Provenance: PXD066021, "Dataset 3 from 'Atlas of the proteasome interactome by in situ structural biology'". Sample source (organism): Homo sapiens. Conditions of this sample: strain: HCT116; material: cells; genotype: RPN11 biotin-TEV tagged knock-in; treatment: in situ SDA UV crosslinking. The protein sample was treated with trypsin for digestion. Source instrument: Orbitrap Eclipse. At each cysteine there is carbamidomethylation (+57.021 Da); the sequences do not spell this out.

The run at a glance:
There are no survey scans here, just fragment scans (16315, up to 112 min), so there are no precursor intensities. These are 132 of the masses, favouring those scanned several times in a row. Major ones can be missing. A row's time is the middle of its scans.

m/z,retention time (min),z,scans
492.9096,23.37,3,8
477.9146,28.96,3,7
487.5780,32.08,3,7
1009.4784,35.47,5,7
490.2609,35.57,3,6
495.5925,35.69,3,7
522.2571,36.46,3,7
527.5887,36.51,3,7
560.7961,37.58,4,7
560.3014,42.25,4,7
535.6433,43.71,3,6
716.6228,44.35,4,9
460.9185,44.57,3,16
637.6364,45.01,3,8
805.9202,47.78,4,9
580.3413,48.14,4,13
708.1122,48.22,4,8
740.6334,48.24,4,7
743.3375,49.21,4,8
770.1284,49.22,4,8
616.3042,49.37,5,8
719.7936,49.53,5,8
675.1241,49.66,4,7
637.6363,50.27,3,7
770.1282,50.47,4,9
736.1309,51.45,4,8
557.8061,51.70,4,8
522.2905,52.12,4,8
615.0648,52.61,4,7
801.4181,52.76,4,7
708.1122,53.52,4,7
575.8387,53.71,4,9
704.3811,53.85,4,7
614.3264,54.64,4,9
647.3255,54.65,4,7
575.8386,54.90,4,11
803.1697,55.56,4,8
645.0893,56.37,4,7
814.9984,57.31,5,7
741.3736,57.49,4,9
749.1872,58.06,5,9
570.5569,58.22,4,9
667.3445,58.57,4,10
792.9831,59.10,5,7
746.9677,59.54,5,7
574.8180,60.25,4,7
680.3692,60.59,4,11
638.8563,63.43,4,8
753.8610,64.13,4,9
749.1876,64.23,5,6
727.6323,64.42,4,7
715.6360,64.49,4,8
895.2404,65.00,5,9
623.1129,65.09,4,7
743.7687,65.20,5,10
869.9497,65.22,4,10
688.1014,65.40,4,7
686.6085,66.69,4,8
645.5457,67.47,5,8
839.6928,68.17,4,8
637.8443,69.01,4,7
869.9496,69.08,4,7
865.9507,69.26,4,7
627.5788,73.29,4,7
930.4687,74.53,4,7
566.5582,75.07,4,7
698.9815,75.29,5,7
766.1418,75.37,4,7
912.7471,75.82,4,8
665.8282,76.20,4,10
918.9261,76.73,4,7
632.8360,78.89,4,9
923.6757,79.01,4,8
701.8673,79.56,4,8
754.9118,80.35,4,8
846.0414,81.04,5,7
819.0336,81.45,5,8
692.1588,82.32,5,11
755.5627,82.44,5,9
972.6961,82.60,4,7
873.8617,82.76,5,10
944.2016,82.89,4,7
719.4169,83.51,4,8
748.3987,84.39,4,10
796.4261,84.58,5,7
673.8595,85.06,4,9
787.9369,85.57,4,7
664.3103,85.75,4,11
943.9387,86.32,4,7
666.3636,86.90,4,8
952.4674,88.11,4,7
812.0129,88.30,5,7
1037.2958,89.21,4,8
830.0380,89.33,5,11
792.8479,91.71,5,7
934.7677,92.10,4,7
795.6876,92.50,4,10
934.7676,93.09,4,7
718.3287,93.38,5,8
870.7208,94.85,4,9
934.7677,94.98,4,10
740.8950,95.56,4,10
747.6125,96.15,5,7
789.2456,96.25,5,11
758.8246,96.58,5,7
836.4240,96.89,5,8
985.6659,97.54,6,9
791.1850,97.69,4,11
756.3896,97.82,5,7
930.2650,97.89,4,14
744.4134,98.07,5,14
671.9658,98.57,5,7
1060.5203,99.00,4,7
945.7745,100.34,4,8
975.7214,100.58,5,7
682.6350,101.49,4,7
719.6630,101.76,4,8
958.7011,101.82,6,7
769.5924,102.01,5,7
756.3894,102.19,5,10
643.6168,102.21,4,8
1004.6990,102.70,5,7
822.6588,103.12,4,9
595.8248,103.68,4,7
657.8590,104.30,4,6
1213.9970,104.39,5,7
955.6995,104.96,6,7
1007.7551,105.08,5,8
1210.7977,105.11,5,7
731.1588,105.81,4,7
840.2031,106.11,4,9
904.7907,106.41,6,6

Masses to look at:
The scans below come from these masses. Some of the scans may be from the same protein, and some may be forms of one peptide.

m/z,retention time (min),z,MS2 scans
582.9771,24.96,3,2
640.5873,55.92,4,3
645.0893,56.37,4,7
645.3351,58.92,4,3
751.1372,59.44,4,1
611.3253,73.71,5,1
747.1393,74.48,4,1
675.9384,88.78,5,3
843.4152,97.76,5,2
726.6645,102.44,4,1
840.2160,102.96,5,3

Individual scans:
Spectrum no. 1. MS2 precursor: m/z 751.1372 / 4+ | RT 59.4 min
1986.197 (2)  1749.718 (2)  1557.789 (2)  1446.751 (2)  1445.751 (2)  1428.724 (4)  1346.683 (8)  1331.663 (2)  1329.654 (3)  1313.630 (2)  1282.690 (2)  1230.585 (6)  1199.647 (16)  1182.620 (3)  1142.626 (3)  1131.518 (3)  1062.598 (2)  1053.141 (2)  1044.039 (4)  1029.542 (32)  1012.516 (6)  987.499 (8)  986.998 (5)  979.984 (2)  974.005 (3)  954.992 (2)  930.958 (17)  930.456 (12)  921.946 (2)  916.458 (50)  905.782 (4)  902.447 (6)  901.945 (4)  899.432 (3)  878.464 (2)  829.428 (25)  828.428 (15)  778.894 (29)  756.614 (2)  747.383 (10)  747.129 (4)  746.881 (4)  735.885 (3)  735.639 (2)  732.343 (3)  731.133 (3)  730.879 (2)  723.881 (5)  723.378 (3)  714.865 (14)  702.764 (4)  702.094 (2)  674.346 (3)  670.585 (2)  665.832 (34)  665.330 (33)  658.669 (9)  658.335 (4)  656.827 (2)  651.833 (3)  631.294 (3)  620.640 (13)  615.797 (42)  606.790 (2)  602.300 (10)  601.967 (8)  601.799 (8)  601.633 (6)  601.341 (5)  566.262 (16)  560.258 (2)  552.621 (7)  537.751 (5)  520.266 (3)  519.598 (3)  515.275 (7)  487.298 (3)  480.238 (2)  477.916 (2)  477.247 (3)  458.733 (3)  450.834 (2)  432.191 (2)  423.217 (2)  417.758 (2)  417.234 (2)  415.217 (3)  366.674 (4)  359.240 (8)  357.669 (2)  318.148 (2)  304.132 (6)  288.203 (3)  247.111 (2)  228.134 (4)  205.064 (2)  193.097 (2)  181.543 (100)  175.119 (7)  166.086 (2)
What each peak is:
175.119	y(1) +R
288.203	y(2) +L
359.240	y(3) +A
487.298	y(4) +Q
601.341	y(5) +N
829.428	y(7) +NN
415.217	y(7)^2
916.458	y(8) +S
458.733	y(8)^2
1029.542	y(9) +L
515.275	y(9)^2
1142.626	y(10) +L
1199.647	y(11) +G
1346.683	y(12) +M[+15.9949]
1445.751	y(13) +V
723.378	y(13)^2
560.258	b(5)
631.294	b(6) +A
732.343	b(7) +T
366.674	b(7)^2
423.217	b(8)^2 +L
480.238	b(9)^2 +N
537.751	b(10)^2 +D
1131.518	b(11) +G
566.262	b(11)^2
1230.585	b(12) +V
615.797	b(12)^2
1329.654	b(13) +V
665.330	b(13)^2
1428.724	b(14) +V
714.865	b(14)^2
778.894	b(15)^2 +Q
519.598	b(15)^3
828.428	b(16)^2 +V
552.621	b(16)^3
901.945	b(17)^2 +M[+15.9949]
601.633	b(17)^3
930.456	b(18)^2 +G
620.640	b(18)^3
986.998	b(19)^2 +L
658.335	b(19)^3
899.432	y(8)-NH3
1012.516	y(9)-NH3
1182.620	y(11)-NH3
1282.690	y(12)-CH4SO
357.669	b(7)-H2O^2
606.790	b(12)-H2O^2
921.946	b(18)-NH3^2
1313.630	b(25)-NH3^2
746.881	parent-NH3^4
205.064	M[+15.9949]G internal
228.134	LN internal
247.111	VM[+15.9949] internal
304.132	VM[+15.9949]G internal
318.148	M[+15.9949]GL internal
432.191	QVM[+15.9949]G internal
601.967	b(17)^3 iso1
602.300	b(17)^3 iso2
658.669	b(19)^3 iso1
665.832	b(13)^2 iso1
747.129	parent-NH3^4 iso1
747.383	parent-NH3^4 iso2
902.447	b(17)^2 iso1
930.958	b(18)^2 iso1
987.499	b(19)^2 iso1
1446.751	y(13) iso1
Best match: HVDAHATLNDGVVVQVM[+15.9949]GLLSNNNQALR (prob. 99%)
Protein: Ras GTPase-activating protein-binding protein 1 (G3BP1, Q13283)

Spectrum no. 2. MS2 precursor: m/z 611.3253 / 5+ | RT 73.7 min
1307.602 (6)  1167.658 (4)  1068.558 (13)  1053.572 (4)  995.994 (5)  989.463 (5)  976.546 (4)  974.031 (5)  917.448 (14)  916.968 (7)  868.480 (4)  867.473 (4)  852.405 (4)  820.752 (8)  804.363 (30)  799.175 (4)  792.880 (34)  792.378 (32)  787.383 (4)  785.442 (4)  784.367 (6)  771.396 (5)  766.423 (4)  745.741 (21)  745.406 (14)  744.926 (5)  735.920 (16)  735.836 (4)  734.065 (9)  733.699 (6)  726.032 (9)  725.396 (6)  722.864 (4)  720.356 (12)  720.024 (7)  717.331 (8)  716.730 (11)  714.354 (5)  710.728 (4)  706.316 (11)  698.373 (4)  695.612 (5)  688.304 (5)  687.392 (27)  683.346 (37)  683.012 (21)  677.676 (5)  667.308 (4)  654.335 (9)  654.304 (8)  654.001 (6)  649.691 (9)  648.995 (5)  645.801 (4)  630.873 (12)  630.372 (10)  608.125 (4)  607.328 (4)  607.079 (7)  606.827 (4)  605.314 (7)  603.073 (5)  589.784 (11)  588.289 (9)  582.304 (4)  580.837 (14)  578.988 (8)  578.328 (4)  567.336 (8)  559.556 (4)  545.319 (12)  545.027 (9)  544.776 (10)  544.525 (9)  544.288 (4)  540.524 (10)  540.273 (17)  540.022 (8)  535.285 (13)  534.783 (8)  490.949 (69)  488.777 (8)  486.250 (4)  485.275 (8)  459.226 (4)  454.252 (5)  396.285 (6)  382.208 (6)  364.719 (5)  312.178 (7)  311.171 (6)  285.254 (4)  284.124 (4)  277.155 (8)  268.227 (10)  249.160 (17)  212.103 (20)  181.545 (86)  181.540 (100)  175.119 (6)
What each peak is:
175.119	y(1) +R
454.252	y(4) +HAA
567.336	y(5) +I
785.442	y(7) +AF
1068.558	y(10) +PDA
534.783	y(10)^2
867.473	y(16)^2
974.031	y(18)^2 +NV
649.691	y(18)^3
745.406	y(21)^3 +SSL
706.316	b(8)
688.304	b(8)-H2O
745.741	y(21)^3 iso1
Best match: TGGAFSNALSSLNVLRPGEIPDAAFIHAAR (prob. 90%)
Protein: PAX3- and PAX7-binding protein 1 (PAXBP1, Q9Y5B6)

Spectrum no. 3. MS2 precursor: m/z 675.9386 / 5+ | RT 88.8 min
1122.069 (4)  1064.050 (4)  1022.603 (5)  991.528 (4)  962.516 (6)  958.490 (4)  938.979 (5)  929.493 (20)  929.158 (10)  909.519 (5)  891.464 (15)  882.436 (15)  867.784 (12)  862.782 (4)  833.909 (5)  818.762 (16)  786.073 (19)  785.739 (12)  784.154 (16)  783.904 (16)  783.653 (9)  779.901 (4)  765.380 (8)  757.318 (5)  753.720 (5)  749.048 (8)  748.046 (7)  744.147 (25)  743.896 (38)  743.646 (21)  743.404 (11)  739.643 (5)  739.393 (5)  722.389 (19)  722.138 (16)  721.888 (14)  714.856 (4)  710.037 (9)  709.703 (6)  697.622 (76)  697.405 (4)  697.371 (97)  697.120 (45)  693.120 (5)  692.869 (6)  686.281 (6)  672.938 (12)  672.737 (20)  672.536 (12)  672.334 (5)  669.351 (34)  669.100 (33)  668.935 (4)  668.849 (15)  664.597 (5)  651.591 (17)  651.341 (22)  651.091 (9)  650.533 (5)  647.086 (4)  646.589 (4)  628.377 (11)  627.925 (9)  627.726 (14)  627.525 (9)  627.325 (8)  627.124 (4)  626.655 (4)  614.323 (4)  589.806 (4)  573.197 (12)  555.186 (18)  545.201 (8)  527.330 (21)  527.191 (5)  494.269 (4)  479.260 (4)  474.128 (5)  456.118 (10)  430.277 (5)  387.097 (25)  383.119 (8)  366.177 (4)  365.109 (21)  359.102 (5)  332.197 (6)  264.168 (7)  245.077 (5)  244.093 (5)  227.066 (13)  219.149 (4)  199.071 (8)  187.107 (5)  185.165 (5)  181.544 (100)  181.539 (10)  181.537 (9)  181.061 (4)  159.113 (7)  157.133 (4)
What each peak is:
430.277	y(4)
527.330	y(5) +P
264.168	y(5)^2
628.377	y(6) +T
743.404	y(7) +D
714.856	y(13)^2
765.380	y(14)^2 +T
833.909	y(15)^2 +H
882.436	y(16)^2 +P
938.979	y(17)^2 +L
1064.050	y(19)^2 +HL
709.703	y(19)^3
748.046	y(20)^3 +D
785.739	y(21)^3 +L
818.762	y(22)^3 +V
867.784	y(23)^3 +F
891.464	y(24)^3 +A
929.158	y(25)^3 +L
627.124	y(28)^5 +CSV
245.077	b(2) +ED
227.066	b(2)-H2O
387.097	b(3)-H2O
474.128	b(4)-H2O
573.197	b(5)-H2O
686.281	b(6)-H2O
757.318	b(7)-H2O
672.334	parent-H2O^5
672.536	parent-NH3^5
332.197	LAF internal
366.177	LDH internal
479.260	LDHL internal
627.325	y(28)^5 iso1
627.525	y(28)^5 iso2
627.726	y(28)^5 iso3
672.737	parent-NH3^5 iso1
672.938	parent-NH3^5 iso2
710.037	y(19)^3 iso1
786.073	y(21)^3 iso1
929.493	y(25)^3 iso1
Best match: EDCSVLAFVLDHLLPHTQNAEDKDTPALAR (prob. 99%)
Protein: E3 ubiquitin-protein ligase HUWE1 (HUWE1, Q7Z6Z7)

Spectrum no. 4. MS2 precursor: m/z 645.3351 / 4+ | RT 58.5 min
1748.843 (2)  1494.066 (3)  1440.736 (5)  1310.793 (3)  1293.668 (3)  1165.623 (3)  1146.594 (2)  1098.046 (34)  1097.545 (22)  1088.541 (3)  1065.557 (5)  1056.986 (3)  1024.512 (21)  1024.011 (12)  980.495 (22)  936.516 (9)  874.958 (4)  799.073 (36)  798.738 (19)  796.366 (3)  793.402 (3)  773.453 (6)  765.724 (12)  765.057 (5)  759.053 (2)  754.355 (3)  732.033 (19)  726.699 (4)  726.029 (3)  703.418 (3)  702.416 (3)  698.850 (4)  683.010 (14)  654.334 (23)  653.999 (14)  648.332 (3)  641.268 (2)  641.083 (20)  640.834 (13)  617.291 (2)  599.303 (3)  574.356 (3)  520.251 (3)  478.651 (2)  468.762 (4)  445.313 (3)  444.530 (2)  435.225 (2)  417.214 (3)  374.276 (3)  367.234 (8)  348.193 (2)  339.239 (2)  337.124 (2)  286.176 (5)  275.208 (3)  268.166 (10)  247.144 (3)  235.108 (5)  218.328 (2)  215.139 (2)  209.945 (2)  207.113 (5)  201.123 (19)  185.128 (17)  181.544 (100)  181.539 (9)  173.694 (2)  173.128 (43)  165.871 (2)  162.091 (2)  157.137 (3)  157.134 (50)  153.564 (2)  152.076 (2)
What each peak is:
275.208	y(2) +KK
374.276	y(3) +V
445.313	y(4) +A
574.356	y(5) +E
702.416	y(6) +Q
773.453	y(7) +A
936.516	y(8) +Y
468.762	y(8)^2
1065.557	y(9) +E
1293.668	y(11) +Q[+0.9840]V
1440.736	y(12) +F
980.495	y(17)^2
653.999	y(17)^3
1024.011	y(18)^2 +S
683.010	y(18)^3
1097.545	y(19)^2 +F
732.033	y(19)^3
765.057	y(20)^3 +V
798.738	y(21)^3 +T
599.303	y(21)^4
185.128	b(2) +AI
286.176	b(3) +T
1088.541	y(19)-H2O^2
268.166	b(3)-H2O
367.234	b(4)-H2O
698.850	b(13)-H2O^2
157.134	a(2)
640.834	parent-H2O^4
641.083	parent-NH3^4
173.128	TV-CO internal
201.123	TV internal
207.113	FS-CO internal
215.139	IT internal
235.108	FS internal
247.144	VF internal
348.193	TVF internal
435.225	TVFS internal
520.251	PDGHL internal
654.334	y(17)^3 iso1
799.073	y(21)^3 iso1
1024.512	y(18)^2 iso1
1098.046	y(19)^2 iso1
Best match: AITVFSPDGHLFQ[+0.9840]VEYAQEAVKK (prob. 90%)
Protein: Proteasome subunit alpha type-7 (PSMA7, O14818) (or a close relative)

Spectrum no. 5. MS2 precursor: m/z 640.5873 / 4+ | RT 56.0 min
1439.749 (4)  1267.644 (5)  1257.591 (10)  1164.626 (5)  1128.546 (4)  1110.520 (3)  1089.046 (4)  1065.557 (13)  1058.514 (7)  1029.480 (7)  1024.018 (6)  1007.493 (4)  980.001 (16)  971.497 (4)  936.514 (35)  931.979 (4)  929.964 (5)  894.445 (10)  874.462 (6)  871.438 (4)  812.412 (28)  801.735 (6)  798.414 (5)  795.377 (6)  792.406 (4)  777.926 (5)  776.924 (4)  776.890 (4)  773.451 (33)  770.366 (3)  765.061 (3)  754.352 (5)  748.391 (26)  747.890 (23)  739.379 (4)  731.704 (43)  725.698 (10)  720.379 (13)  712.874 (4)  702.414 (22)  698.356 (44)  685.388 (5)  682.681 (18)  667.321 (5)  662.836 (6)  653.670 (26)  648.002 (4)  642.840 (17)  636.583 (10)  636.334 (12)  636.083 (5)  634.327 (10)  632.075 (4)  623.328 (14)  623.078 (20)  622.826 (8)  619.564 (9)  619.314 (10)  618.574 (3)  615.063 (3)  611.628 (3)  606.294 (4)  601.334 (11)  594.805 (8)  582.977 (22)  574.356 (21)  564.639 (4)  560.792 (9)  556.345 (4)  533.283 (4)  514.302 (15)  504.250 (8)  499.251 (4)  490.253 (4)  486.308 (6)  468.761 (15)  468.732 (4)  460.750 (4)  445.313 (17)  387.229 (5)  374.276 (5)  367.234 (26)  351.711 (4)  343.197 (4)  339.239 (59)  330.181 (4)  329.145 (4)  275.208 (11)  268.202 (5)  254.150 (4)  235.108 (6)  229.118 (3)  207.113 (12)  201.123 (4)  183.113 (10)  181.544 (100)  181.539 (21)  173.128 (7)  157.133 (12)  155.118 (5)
Compared with scan 4, this peptide measures about 18.99 Da lighter. The peaks in common include that scan's y(3), y(4), y(5), y(6), y(7), y(8), y(8)^2 and y(9). Shifted by that mass, divided by the ion's charge: scan 4's y(21)^3 to 792.406.
What each peak is:
275.208	y(2) +KK
374.276	y(3) +V
445.313	y(4) +A
574.356	y(5) +E
702.414	y(6) +Q
351.711	y(6)^2
773.451	y(7) +A
387.229	y(7)^2
936.514	y(8) +Y
468.761	y(8)^2
1065.557	y(9) +E
533.283	y(9)^2
1164.626	y(10) +V
1439.749	y(12) +FQ
720.379	y(12)^2
776.924	y(13)^2 +L
582.977	y(15)^3 +GH
980.001	y(17)^2 +PD
653.670	y(17)^3
682.681	y(18)^3 +S
731.704	y(19)^3 +F
792.406	y(21)^3 +T[-18.0106]V
622.826	y(22)^4 +I
367.234	b(4)
514.302	b(5) +F
601.334	b(6) +S
1007.493	b(10)
504.250	b(10)^2
560.792	b(11)^2 +L
1267.644	b(12) +F
634.327	b(12)^2
698.356	b(13)^2 +Q
747.890	b(14)^2 +V
812.412	b(15)^2 +E
556.345	y(5)-H2O
685.388	y(6)-NH3
343.197	y(6)-NH3^2
971.497	y(17)-NH3^2
739.379	b(14)-NH3^2
157.133	a(2)
339.239	a(4)
486.308	a(5)
636.083	parent-H2O^4
636.334	parent-NH3^4
155.118	T[-18.0106]V-CO internal
183.113	T[-18.0106]V internal
201.123	VE-CO internal
207.113	FS-CO internal
229.118	VE internal
235.108	FS internal
329.145	AQE internal
330.181	T[-18.0106]VF internal
667.321	PDGHLF internal
623.078	y(22)^4 iso1
623.328	y(22)^4 iso2
636.583	parent-NH3^4 iso1
748.391	b(14)^2 iso1
Best match: AIT[-18.0106]VFSPDGHLFQVEYAQEAVKK (prob. 75%); alternatively AITVFS[-18.0106]PDGHLFQVEYAQEAVKK (prob. 5%); alternatively anything else (prob. 20%)
These differ only in where the modification sits.
Protein: Proteasome subunit alpha type-7 (PSMA7, O14818) (or a close relative), if the peptide is right

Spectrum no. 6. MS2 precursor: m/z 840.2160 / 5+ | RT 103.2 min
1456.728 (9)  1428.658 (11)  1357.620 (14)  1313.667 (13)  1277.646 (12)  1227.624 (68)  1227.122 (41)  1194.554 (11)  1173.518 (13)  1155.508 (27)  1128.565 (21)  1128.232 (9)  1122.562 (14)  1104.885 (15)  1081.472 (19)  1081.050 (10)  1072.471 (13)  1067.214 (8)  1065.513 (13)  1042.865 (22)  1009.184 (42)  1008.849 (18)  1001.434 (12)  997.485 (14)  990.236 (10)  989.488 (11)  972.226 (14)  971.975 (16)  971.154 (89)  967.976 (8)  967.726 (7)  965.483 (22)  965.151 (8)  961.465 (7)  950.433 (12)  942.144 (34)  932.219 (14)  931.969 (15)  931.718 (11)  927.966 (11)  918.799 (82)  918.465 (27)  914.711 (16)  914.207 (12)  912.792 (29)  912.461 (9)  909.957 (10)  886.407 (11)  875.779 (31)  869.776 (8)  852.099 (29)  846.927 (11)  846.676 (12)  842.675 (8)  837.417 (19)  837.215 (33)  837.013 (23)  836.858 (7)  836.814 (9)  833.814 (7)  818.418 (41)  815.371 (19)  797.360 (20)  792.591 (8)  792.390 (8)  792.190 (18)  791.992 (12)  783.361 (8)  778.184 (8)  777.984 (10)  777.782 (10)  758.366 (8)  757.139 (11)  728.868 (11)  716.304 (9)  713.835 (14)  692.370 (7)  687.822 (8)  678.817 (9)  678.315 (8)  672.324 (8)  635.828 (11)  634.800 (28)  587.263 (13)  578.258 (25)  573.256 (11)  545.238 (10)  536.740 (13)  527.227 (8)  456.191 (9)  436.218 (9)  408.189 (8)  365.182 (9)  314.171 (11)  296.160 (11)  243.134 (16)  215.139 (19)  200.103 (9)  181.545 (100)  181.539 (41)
What each peak is:
573.256	y(4)
672.324	y(5) +V
950.433	y(7) +MF
1081.472	y(8) +M
1194.554	y(9) +I
1357.620	y(10) +Y
1428.658	y(11) +A
783.361	y(12)^2 +H
961.465	y(16)^2
1065.513	y(18)^2 +HA
1227.122	y(21)^2 +PLL
818.418	y(21)^3
1277.646	y(22)^2 +T
852.099	y(22)^3
875.779	y(23)^3 +A
918.465	y(24)^3 +Q
942.144	y(25)^3 +A
971.154	y(26)^3 +S
1008.849	y(27)^3 +L
1128.232	y(31)^3
243.134	b(2) +EL
314.171	b(3) +A
545.238	b(5) +CA
716.304	b(7) +GN
815.371	b(8) +V
886.407	b(9) +A
1001.434	b(10) +D
1072.471	b(11) +A
1173.518	b(12) +T
296.160	b(3)-H2O
456.191	b(4)-H2O
527.227	b(5)-H2O
797.360	b(8)-H2O
1155.508	b(12)-H2O
215.139	a(2)
836.814	parent-NH3^5
837.013	parent-NH3^5 iso1
837.215	parent-NH3^5 iso2
837.417	parent-NH3^5 iso3
918.799	y(24)^3 iso1
1009.184	y(27)^3 iso1
1128.565	y(31)^3 iso1
1227.624	y(21)^2 iso1
Best match: ELACAGNVADATLSAQATPLLHALTAAHAYIMMFVHTCR (prob. 99%)
Protein: E3 ubiquitin-protein ligase HUWE1 (HUWE1, Q7Z6Z7)

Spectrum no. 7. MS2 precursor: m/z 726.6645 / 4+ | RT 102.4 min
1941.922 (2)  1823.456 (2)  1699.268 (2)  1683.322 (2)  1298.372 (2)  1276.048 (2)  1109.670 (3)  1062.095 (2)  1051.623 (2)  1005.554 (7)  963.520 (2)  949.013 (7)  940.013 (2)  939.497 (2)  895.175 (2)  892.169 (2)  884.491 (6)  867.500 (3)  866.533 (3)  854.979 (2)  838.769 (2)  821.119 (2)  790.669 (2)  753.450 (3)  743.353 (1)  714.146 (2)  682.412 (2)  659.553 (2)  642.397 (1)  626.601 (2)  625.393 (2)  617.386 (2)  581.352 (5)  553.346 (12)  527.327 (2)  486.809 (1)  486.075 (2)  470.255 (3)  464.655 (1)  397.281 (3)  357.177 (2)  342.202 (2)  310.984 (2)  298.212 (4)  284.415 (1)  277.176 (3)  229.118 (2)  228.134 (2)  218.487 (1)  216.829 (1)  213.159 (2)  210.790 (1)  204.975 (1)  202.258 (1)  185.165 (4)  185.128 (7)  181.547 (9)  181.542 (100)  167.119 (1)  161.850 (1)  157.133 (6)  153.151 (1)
What each peak is: no ion series assigned
Best match: no peptide assigned

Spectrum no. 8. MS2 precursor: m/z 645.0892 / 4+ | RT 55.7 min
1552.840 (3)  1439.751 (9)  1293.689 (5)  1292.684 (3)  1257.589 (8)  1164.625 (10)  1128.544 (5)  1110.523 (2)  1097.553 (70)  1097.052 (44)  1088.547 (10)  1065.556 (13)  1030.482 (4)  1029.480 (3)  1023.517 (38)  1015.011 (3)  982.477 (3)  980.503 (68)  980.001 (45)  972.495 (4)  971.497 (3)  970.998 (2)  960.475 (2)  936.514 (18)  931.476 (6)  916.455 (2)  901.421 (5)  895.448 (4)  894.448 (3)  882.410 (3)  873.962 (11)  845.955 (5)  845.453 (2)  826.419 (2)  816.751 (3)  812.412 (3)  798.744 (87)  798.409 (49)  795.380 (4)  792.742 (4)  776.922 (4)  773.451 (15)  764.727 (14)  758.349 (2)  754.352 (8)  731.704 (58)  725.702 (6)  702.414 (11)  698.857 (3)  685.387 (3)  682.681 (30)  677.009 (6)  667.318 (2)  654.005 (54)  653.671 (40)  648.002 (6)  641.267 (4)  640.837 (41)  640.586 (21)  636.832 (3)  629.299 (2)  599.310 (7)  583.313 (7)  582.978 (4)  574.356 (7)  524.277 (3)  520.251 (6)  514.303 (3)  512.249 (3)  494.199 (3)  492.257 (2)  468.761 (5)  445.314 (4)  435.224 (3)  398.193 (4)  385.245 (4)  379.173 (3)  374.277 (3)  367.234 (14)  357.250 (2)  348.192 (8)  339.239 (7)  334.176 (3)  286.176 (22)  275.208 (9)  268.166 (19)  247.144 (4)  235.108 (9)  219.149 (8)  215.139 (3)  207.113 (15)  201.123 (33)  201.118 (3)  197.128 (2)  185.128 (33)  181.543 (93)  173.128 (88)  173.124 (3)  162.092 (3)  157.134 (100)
Relative to scan 4, this peptide measures about 0.98 Da lighter. The peaks in common include scan 4's y(3), y(4), y(5), y(6), y(7), y(8), y(8)^2 and y(9). Moved by the same mass, divided by the ion's charge: that scan's y(11) to 1292.684, y(12) to 1439.751, y(17)^2 to 980.001, y(17)^3 to 653.671, y(18)^2 to 1023.517.
What each peak is:
275.208	y(2) +KK
374.277	y(3) +V
445.314	y(4) +A
574.356	y(5) +E
702.414	y(6) +Q
773.451	y(7) +A
936.514	y(8) +Y
468.761	y(8)^2
1065.556	y(9) +E
1164.625	y(10) +V
1292.684	y(11) +Q
1439.751	y(12) +F
1552.840	y(13) +L
776.922	y(13)^2
845.453	y(14)^2 +H
873.962	y(15)^2 +G
582.978	y(15)^3
931.476	y(16)^2 +D
980.001	y(17)^2 +P
653.671	y(17)^3
1023.517	y(18)^2 +S
682.681	y(18)^3
1097.052	y(19)^2 +F
731.704	y(19)^3
764.727	y(20)^3 +V
798.409	y(21)^3 +T
185.128	b(2) +AI
286.176	b(3) +T
385.245	b(4) +V
357.250	y(3)-NH3
685.387	y(6)-NH3
524.277	y(9)-H2O^2
970.998	y(17)-H2O^2
971.497	y(17)-NH3^2
1015.011	y(18)-NH3^2
1088.547	y(19)-NH3^2
268.166	b(3)-H2O
367.234	b(4)-H2O
514.303	b(5)-H2O
812.412	b(15)-H2O^2
157.134	a(2)
640.586	parent-H2O^4
640.837	parent-NH3^4
173.128	TV-CO internal
197.128	IT-H2O internal
201.123	TV internal
207.113	FS-CO internal
215.139	IT internal
219.149	VF-CO internal
235.108	FS internal
247.144	VF internal
334.176	VFS internal
348.192	TVF internal
435.224	TVFS internal
520.251	PDGHL internal
667.318	PDGHLF internal
583.313	y(15)^3 iso1
654.005	y(17)^3 iso1
798.744	y(21)^3 iso1
980.503	y(17)^2 iso1
1097.553	y(19)^2 iso1
Best match: AITVFSPDGHLFQVEYAQEAVKK (prob. 99%)
Protein: Proteasome subunit alpha type-7 (PSMA7, O14818) (or a close relative)

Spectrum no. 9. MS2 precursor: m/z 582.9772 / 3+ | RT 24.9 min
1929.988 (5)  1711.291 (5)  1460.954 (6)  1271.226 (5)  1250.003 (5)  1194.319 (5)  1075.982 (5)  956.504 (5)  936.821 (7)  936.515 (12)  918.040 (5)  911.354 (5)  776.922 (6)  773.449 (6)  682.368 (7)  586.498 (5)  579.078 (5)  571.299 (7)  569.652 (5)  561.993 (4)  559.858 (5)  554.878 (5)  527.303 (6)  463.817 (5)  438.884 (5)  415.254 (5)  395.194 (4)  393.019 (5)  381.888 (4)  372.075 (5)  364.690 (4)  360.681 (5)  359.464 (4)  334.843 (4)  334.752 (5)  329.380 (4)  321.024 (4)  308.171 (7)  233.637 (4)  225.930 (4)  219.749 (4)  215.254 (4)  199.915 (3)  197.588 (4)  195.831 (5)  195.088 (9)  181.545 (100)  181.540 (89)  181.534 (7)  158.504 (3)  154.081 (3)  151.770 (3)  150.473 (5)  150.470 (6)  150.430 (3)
Compared with scan 8, the neutral mass is about 830.42 Da lighter. Recurring here: that scan's y(7), y(8) and y(13)^2.
What each peak is:
773.449	y(7)
936.515	y(8) +Y
776.922	y(13)^2
195.088	b(2) +GH
308.171	b(3) +L
682.368	b(6) +FQV
Best match: GHLFQVEYAQEAVKK (prob. 80%); alternatively anything else (prob. 20%)
Protein: Proteasome subunit alpha type-7 (PSMA7, O14818) (or a close relative), if the peptide is right

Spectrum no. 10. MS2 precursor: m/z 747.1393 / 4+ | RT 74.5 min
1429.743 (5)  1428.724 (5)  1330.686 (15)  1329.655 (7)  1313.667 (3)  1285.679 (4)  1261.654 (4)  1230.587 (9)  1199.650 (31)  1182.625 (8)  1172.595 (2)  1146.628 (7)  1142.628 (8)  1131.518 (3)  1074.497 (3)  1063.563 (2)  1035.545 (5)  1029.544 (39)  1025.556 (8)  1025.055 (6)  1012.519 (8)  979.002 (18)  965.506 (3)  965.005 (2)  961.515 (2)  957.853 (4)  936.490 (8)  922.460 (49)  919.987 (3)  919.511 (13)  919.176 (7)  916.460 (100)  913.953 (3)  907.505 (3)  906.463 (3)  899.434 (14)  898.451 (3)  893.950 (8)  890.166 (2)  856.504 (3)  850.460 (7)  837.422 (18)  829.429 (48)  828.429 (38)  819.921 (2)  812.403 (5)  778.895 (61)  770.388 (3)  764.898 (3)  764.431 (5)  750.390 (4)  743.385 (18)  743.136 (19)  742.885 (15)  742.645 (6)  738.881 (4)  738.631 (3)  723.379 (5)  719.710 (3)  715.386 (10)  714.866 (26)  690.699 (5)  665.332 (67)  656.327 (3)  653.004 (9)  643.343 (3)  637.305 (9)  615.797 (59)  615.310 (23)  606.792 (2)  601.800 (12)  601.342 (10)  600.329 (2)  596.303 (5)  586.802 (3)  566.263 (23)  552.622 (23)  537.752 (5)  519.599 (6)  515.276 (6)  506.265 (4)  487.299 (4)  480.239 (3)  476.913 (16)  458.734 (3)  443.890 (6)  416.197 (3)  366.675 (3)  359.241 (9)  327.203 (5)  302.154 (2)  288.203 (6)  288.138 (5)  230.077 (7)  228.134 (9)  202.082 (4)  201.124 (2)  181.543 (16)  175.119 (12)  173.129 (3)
Compared with scan 1, the neutral mass is about 15.99 Da lighter. Shared peaks include scan 1's y(5), y(7), y(8), y(8)^2, y(9), y(9)^2, y(10) and y(11). Moved by the same mass, divided by the ion's charge: that scan's b(17)^2 to 893.950, b(17)^3 to 596.303, b(18)^2 to 922.460, b(18)^3 to 615.310, b(19)^2 to 979.002.
What each peak is:
175.119	y(1) +R
288.203	y(2) +L
359.241	y(3) +A
487.299	y(4) +Q
601.342	y(5) +N
715.386	y(6) +N
829.429	y(7) +N
916.460	y(8) +S
458.734	y(8)^2
1029.544	y(9) +L
515.276	y(9)^2
1142.628	y(10) +L
1199.650	y(11) +G
600.329	y(11)^2
1330.686	y(12) +M
366.675	b(7)^2
480.239	b(9)^2 +LN
1074.497	b(10) +D
537.752	b(10)^2
1131.518	b(11) +G
566.263	b(11)^2
1230.587	b(12) +V
615.797	b(12)^2
1329.655	b(13) +V
665.332	b(13)^2
443.890	b(13)^3
1428.724	b(14) +V
714.866	b(14)^2
476.913	b(14)^3
778.895	b(15)^2 +Q
519.599	b(15)^3
828.429	b(16)^2 +V
552.622	b(16)^3
893.950	b(17)^2 +M
596.303	b(17)^3
922.460	b(18)^2 +G
615.310	b(18)^3
979.002	b(19)^2 +L
653.004	b(19)^3
1035.545	b(20)^2 +L
690.699	b(20)^3
719.710	b(21)^3 +S
812.403	y(7)-NH3
898.451	y(8)-H2O
899.434	y(8)-NH3
1012.519	y(9)-NH3
506.265	y(9)-H2O^2
1182.625	y(11)-NH3
1313.667	y(12)-NH3
606.792	b(12)-H2O^2
656.327	b(13)-H2O^2
770.388	b(15)-NH3^2
819.921	b(16)-NH3^2
913.953	b(18)-NH3^2
742.885	parent-NH3^4
173.129	LS-CO internal
201.124	LS internal
202.082	SN internal
228.134	LN internal
230.077	ND internal
288.138	VMG internal
302.154	MGL internal
327.203	VVQ internal
416.197	QVMG internal
743.136	parent-NH3^4 iso1
743.385	parent-NH3^4 iso2
Best match: HVDAHATLNDGVVVQVMGLLSNNNQALR (prob. 99%)
Protein: Ras GTPase-activating protein-binding protein 1 (G3BP1, Q13283)

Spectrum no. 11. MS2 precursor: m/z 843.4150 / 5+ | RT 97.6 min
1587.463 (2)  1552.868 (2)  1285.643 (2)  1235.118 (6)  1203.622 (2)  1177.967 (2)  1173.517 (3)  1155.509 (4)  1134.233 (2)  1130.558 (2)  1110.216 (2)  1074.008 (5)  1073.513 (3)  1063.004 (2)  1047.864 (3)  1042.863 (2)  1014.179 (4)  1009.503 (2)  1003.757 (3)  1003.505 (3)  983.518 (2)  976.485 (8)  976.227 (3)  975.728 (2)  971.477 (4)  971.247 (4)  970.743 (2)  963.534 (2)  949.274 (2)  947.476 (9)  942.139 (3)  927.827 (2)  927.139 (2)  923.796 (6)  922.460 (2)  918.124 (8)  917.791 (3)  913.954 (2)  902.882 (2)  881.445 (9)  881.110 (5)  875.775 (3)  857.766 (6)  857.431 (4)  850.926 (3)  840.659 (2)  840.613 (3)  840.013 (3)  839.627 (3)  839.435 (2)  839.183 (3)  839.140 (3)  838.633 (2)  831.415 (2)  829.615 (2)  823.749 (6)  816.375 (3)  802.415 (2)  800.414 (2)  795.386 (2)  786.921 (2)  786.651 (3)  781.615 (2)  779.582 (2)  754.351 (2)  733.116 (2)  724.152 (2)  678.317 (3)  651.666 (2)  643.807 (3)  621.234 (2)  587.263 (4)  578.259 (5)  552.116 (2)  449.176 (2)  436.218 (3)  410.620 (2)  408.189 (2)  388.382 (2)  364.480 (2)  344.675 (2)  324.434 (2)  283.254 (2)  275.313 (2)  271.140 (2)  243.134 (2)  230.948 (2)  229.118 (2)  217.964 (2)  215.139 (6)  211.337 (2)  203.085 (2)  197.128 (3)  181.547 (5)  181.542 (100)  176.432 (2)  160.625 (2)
What each peak is:
1073.513	y(18)^2
1235.118	y(21)^2 +PLL
823.749	y(21)^3
1285.643	y(22)^2 +T
857.431	y(22)^3
881.110	y(23)^3 +A
976.485	y(26)^3 +SAQ
1014.179	y(27)^3 +L
1047.864	y(28)^3 +T
243.134	b(2) +EL
1173.517	b(12)
923.796	b(28)^3
947.476	b(29)^3 +A
1155.509	b(12)-H2O
215.139	a(2)
840.013	parent-NH3^5
271.140	GNV internal
857.766	y(22)^3 iso1
881.445	y(23)^3 iso1
1074.008	y(18)^2 iso1
Best match: ELACAGNVADATLSAQATPLLHALTAAHAYIM[+15.9949]MFVHTCR (prob. 45%); alternatively ELACAGNVADATLSAQATPLLHALTAAHAYIMM[+15.9949]FVHTCR (prob. 40%)
These differ only in where the modification sits.
Protein: E3 ubiquitin-protein ligase HUWE1 (HUWE1, Q7Z6Z7)

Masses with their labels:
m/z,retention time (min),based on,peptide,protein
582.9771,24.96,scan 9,GHLFQVEYAQEAVKK (uncertain),"PSMA7 (or a close relative), if the peptide is right"
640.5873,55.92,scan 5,AIT[-18.0106]VFSPDGHLFQVEYAQEAVKK (uncertain),"PSMA7 (or a close relative), if the peptide is right"
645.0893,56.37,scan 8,AITVFSPDGHLFQVEYAQEAVKK,PSMA7 (or a close relative)
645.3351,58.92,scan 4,AITVFSPDGHLFQ[+0.9840]VEYAQEAVKK,PSMA7 (or a close relative)
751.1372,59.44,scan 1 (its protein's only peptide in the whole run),HVDAHATLNDGVVVQVM[+15.9949]GLLSNNNQALR,G3BP1 (rests on one peptide)
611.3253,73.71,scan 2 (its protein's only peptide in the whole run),TGGAFSNALSSLNVLRPGEIPDAAFIHAAR,PAXBP1 (rests on one peptide)
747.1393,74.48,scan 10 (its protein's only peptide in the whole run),HVDAHATLNDGVVVQVMGLLSNNNQALR,G3BP1 (rests on one peptide)
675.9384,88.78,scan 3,EDCSVLAFVLDHLLPHTQNAEDKDTPALAR,HUWE1
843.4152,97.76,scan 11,ELACAGNVADATLSAQATPLLHALTAAHAYIM[+15.9949]MFVHTCR (site uncertain),HUWE1
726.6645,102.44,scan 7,unlabelled,-
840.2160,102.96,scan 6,ELACAGNVADATLSAQATPLLHALTAAHAYIMMFVHTCR,HUWE1

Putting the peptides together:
- Scans 3, 6 and 11: 2 peptides of E3 ubiquitin-protein ligase HUWE1 (HUWE1, Q7Z6Z7). These scans cover residues 873-911 and 2104-2133 of its 4374 residues.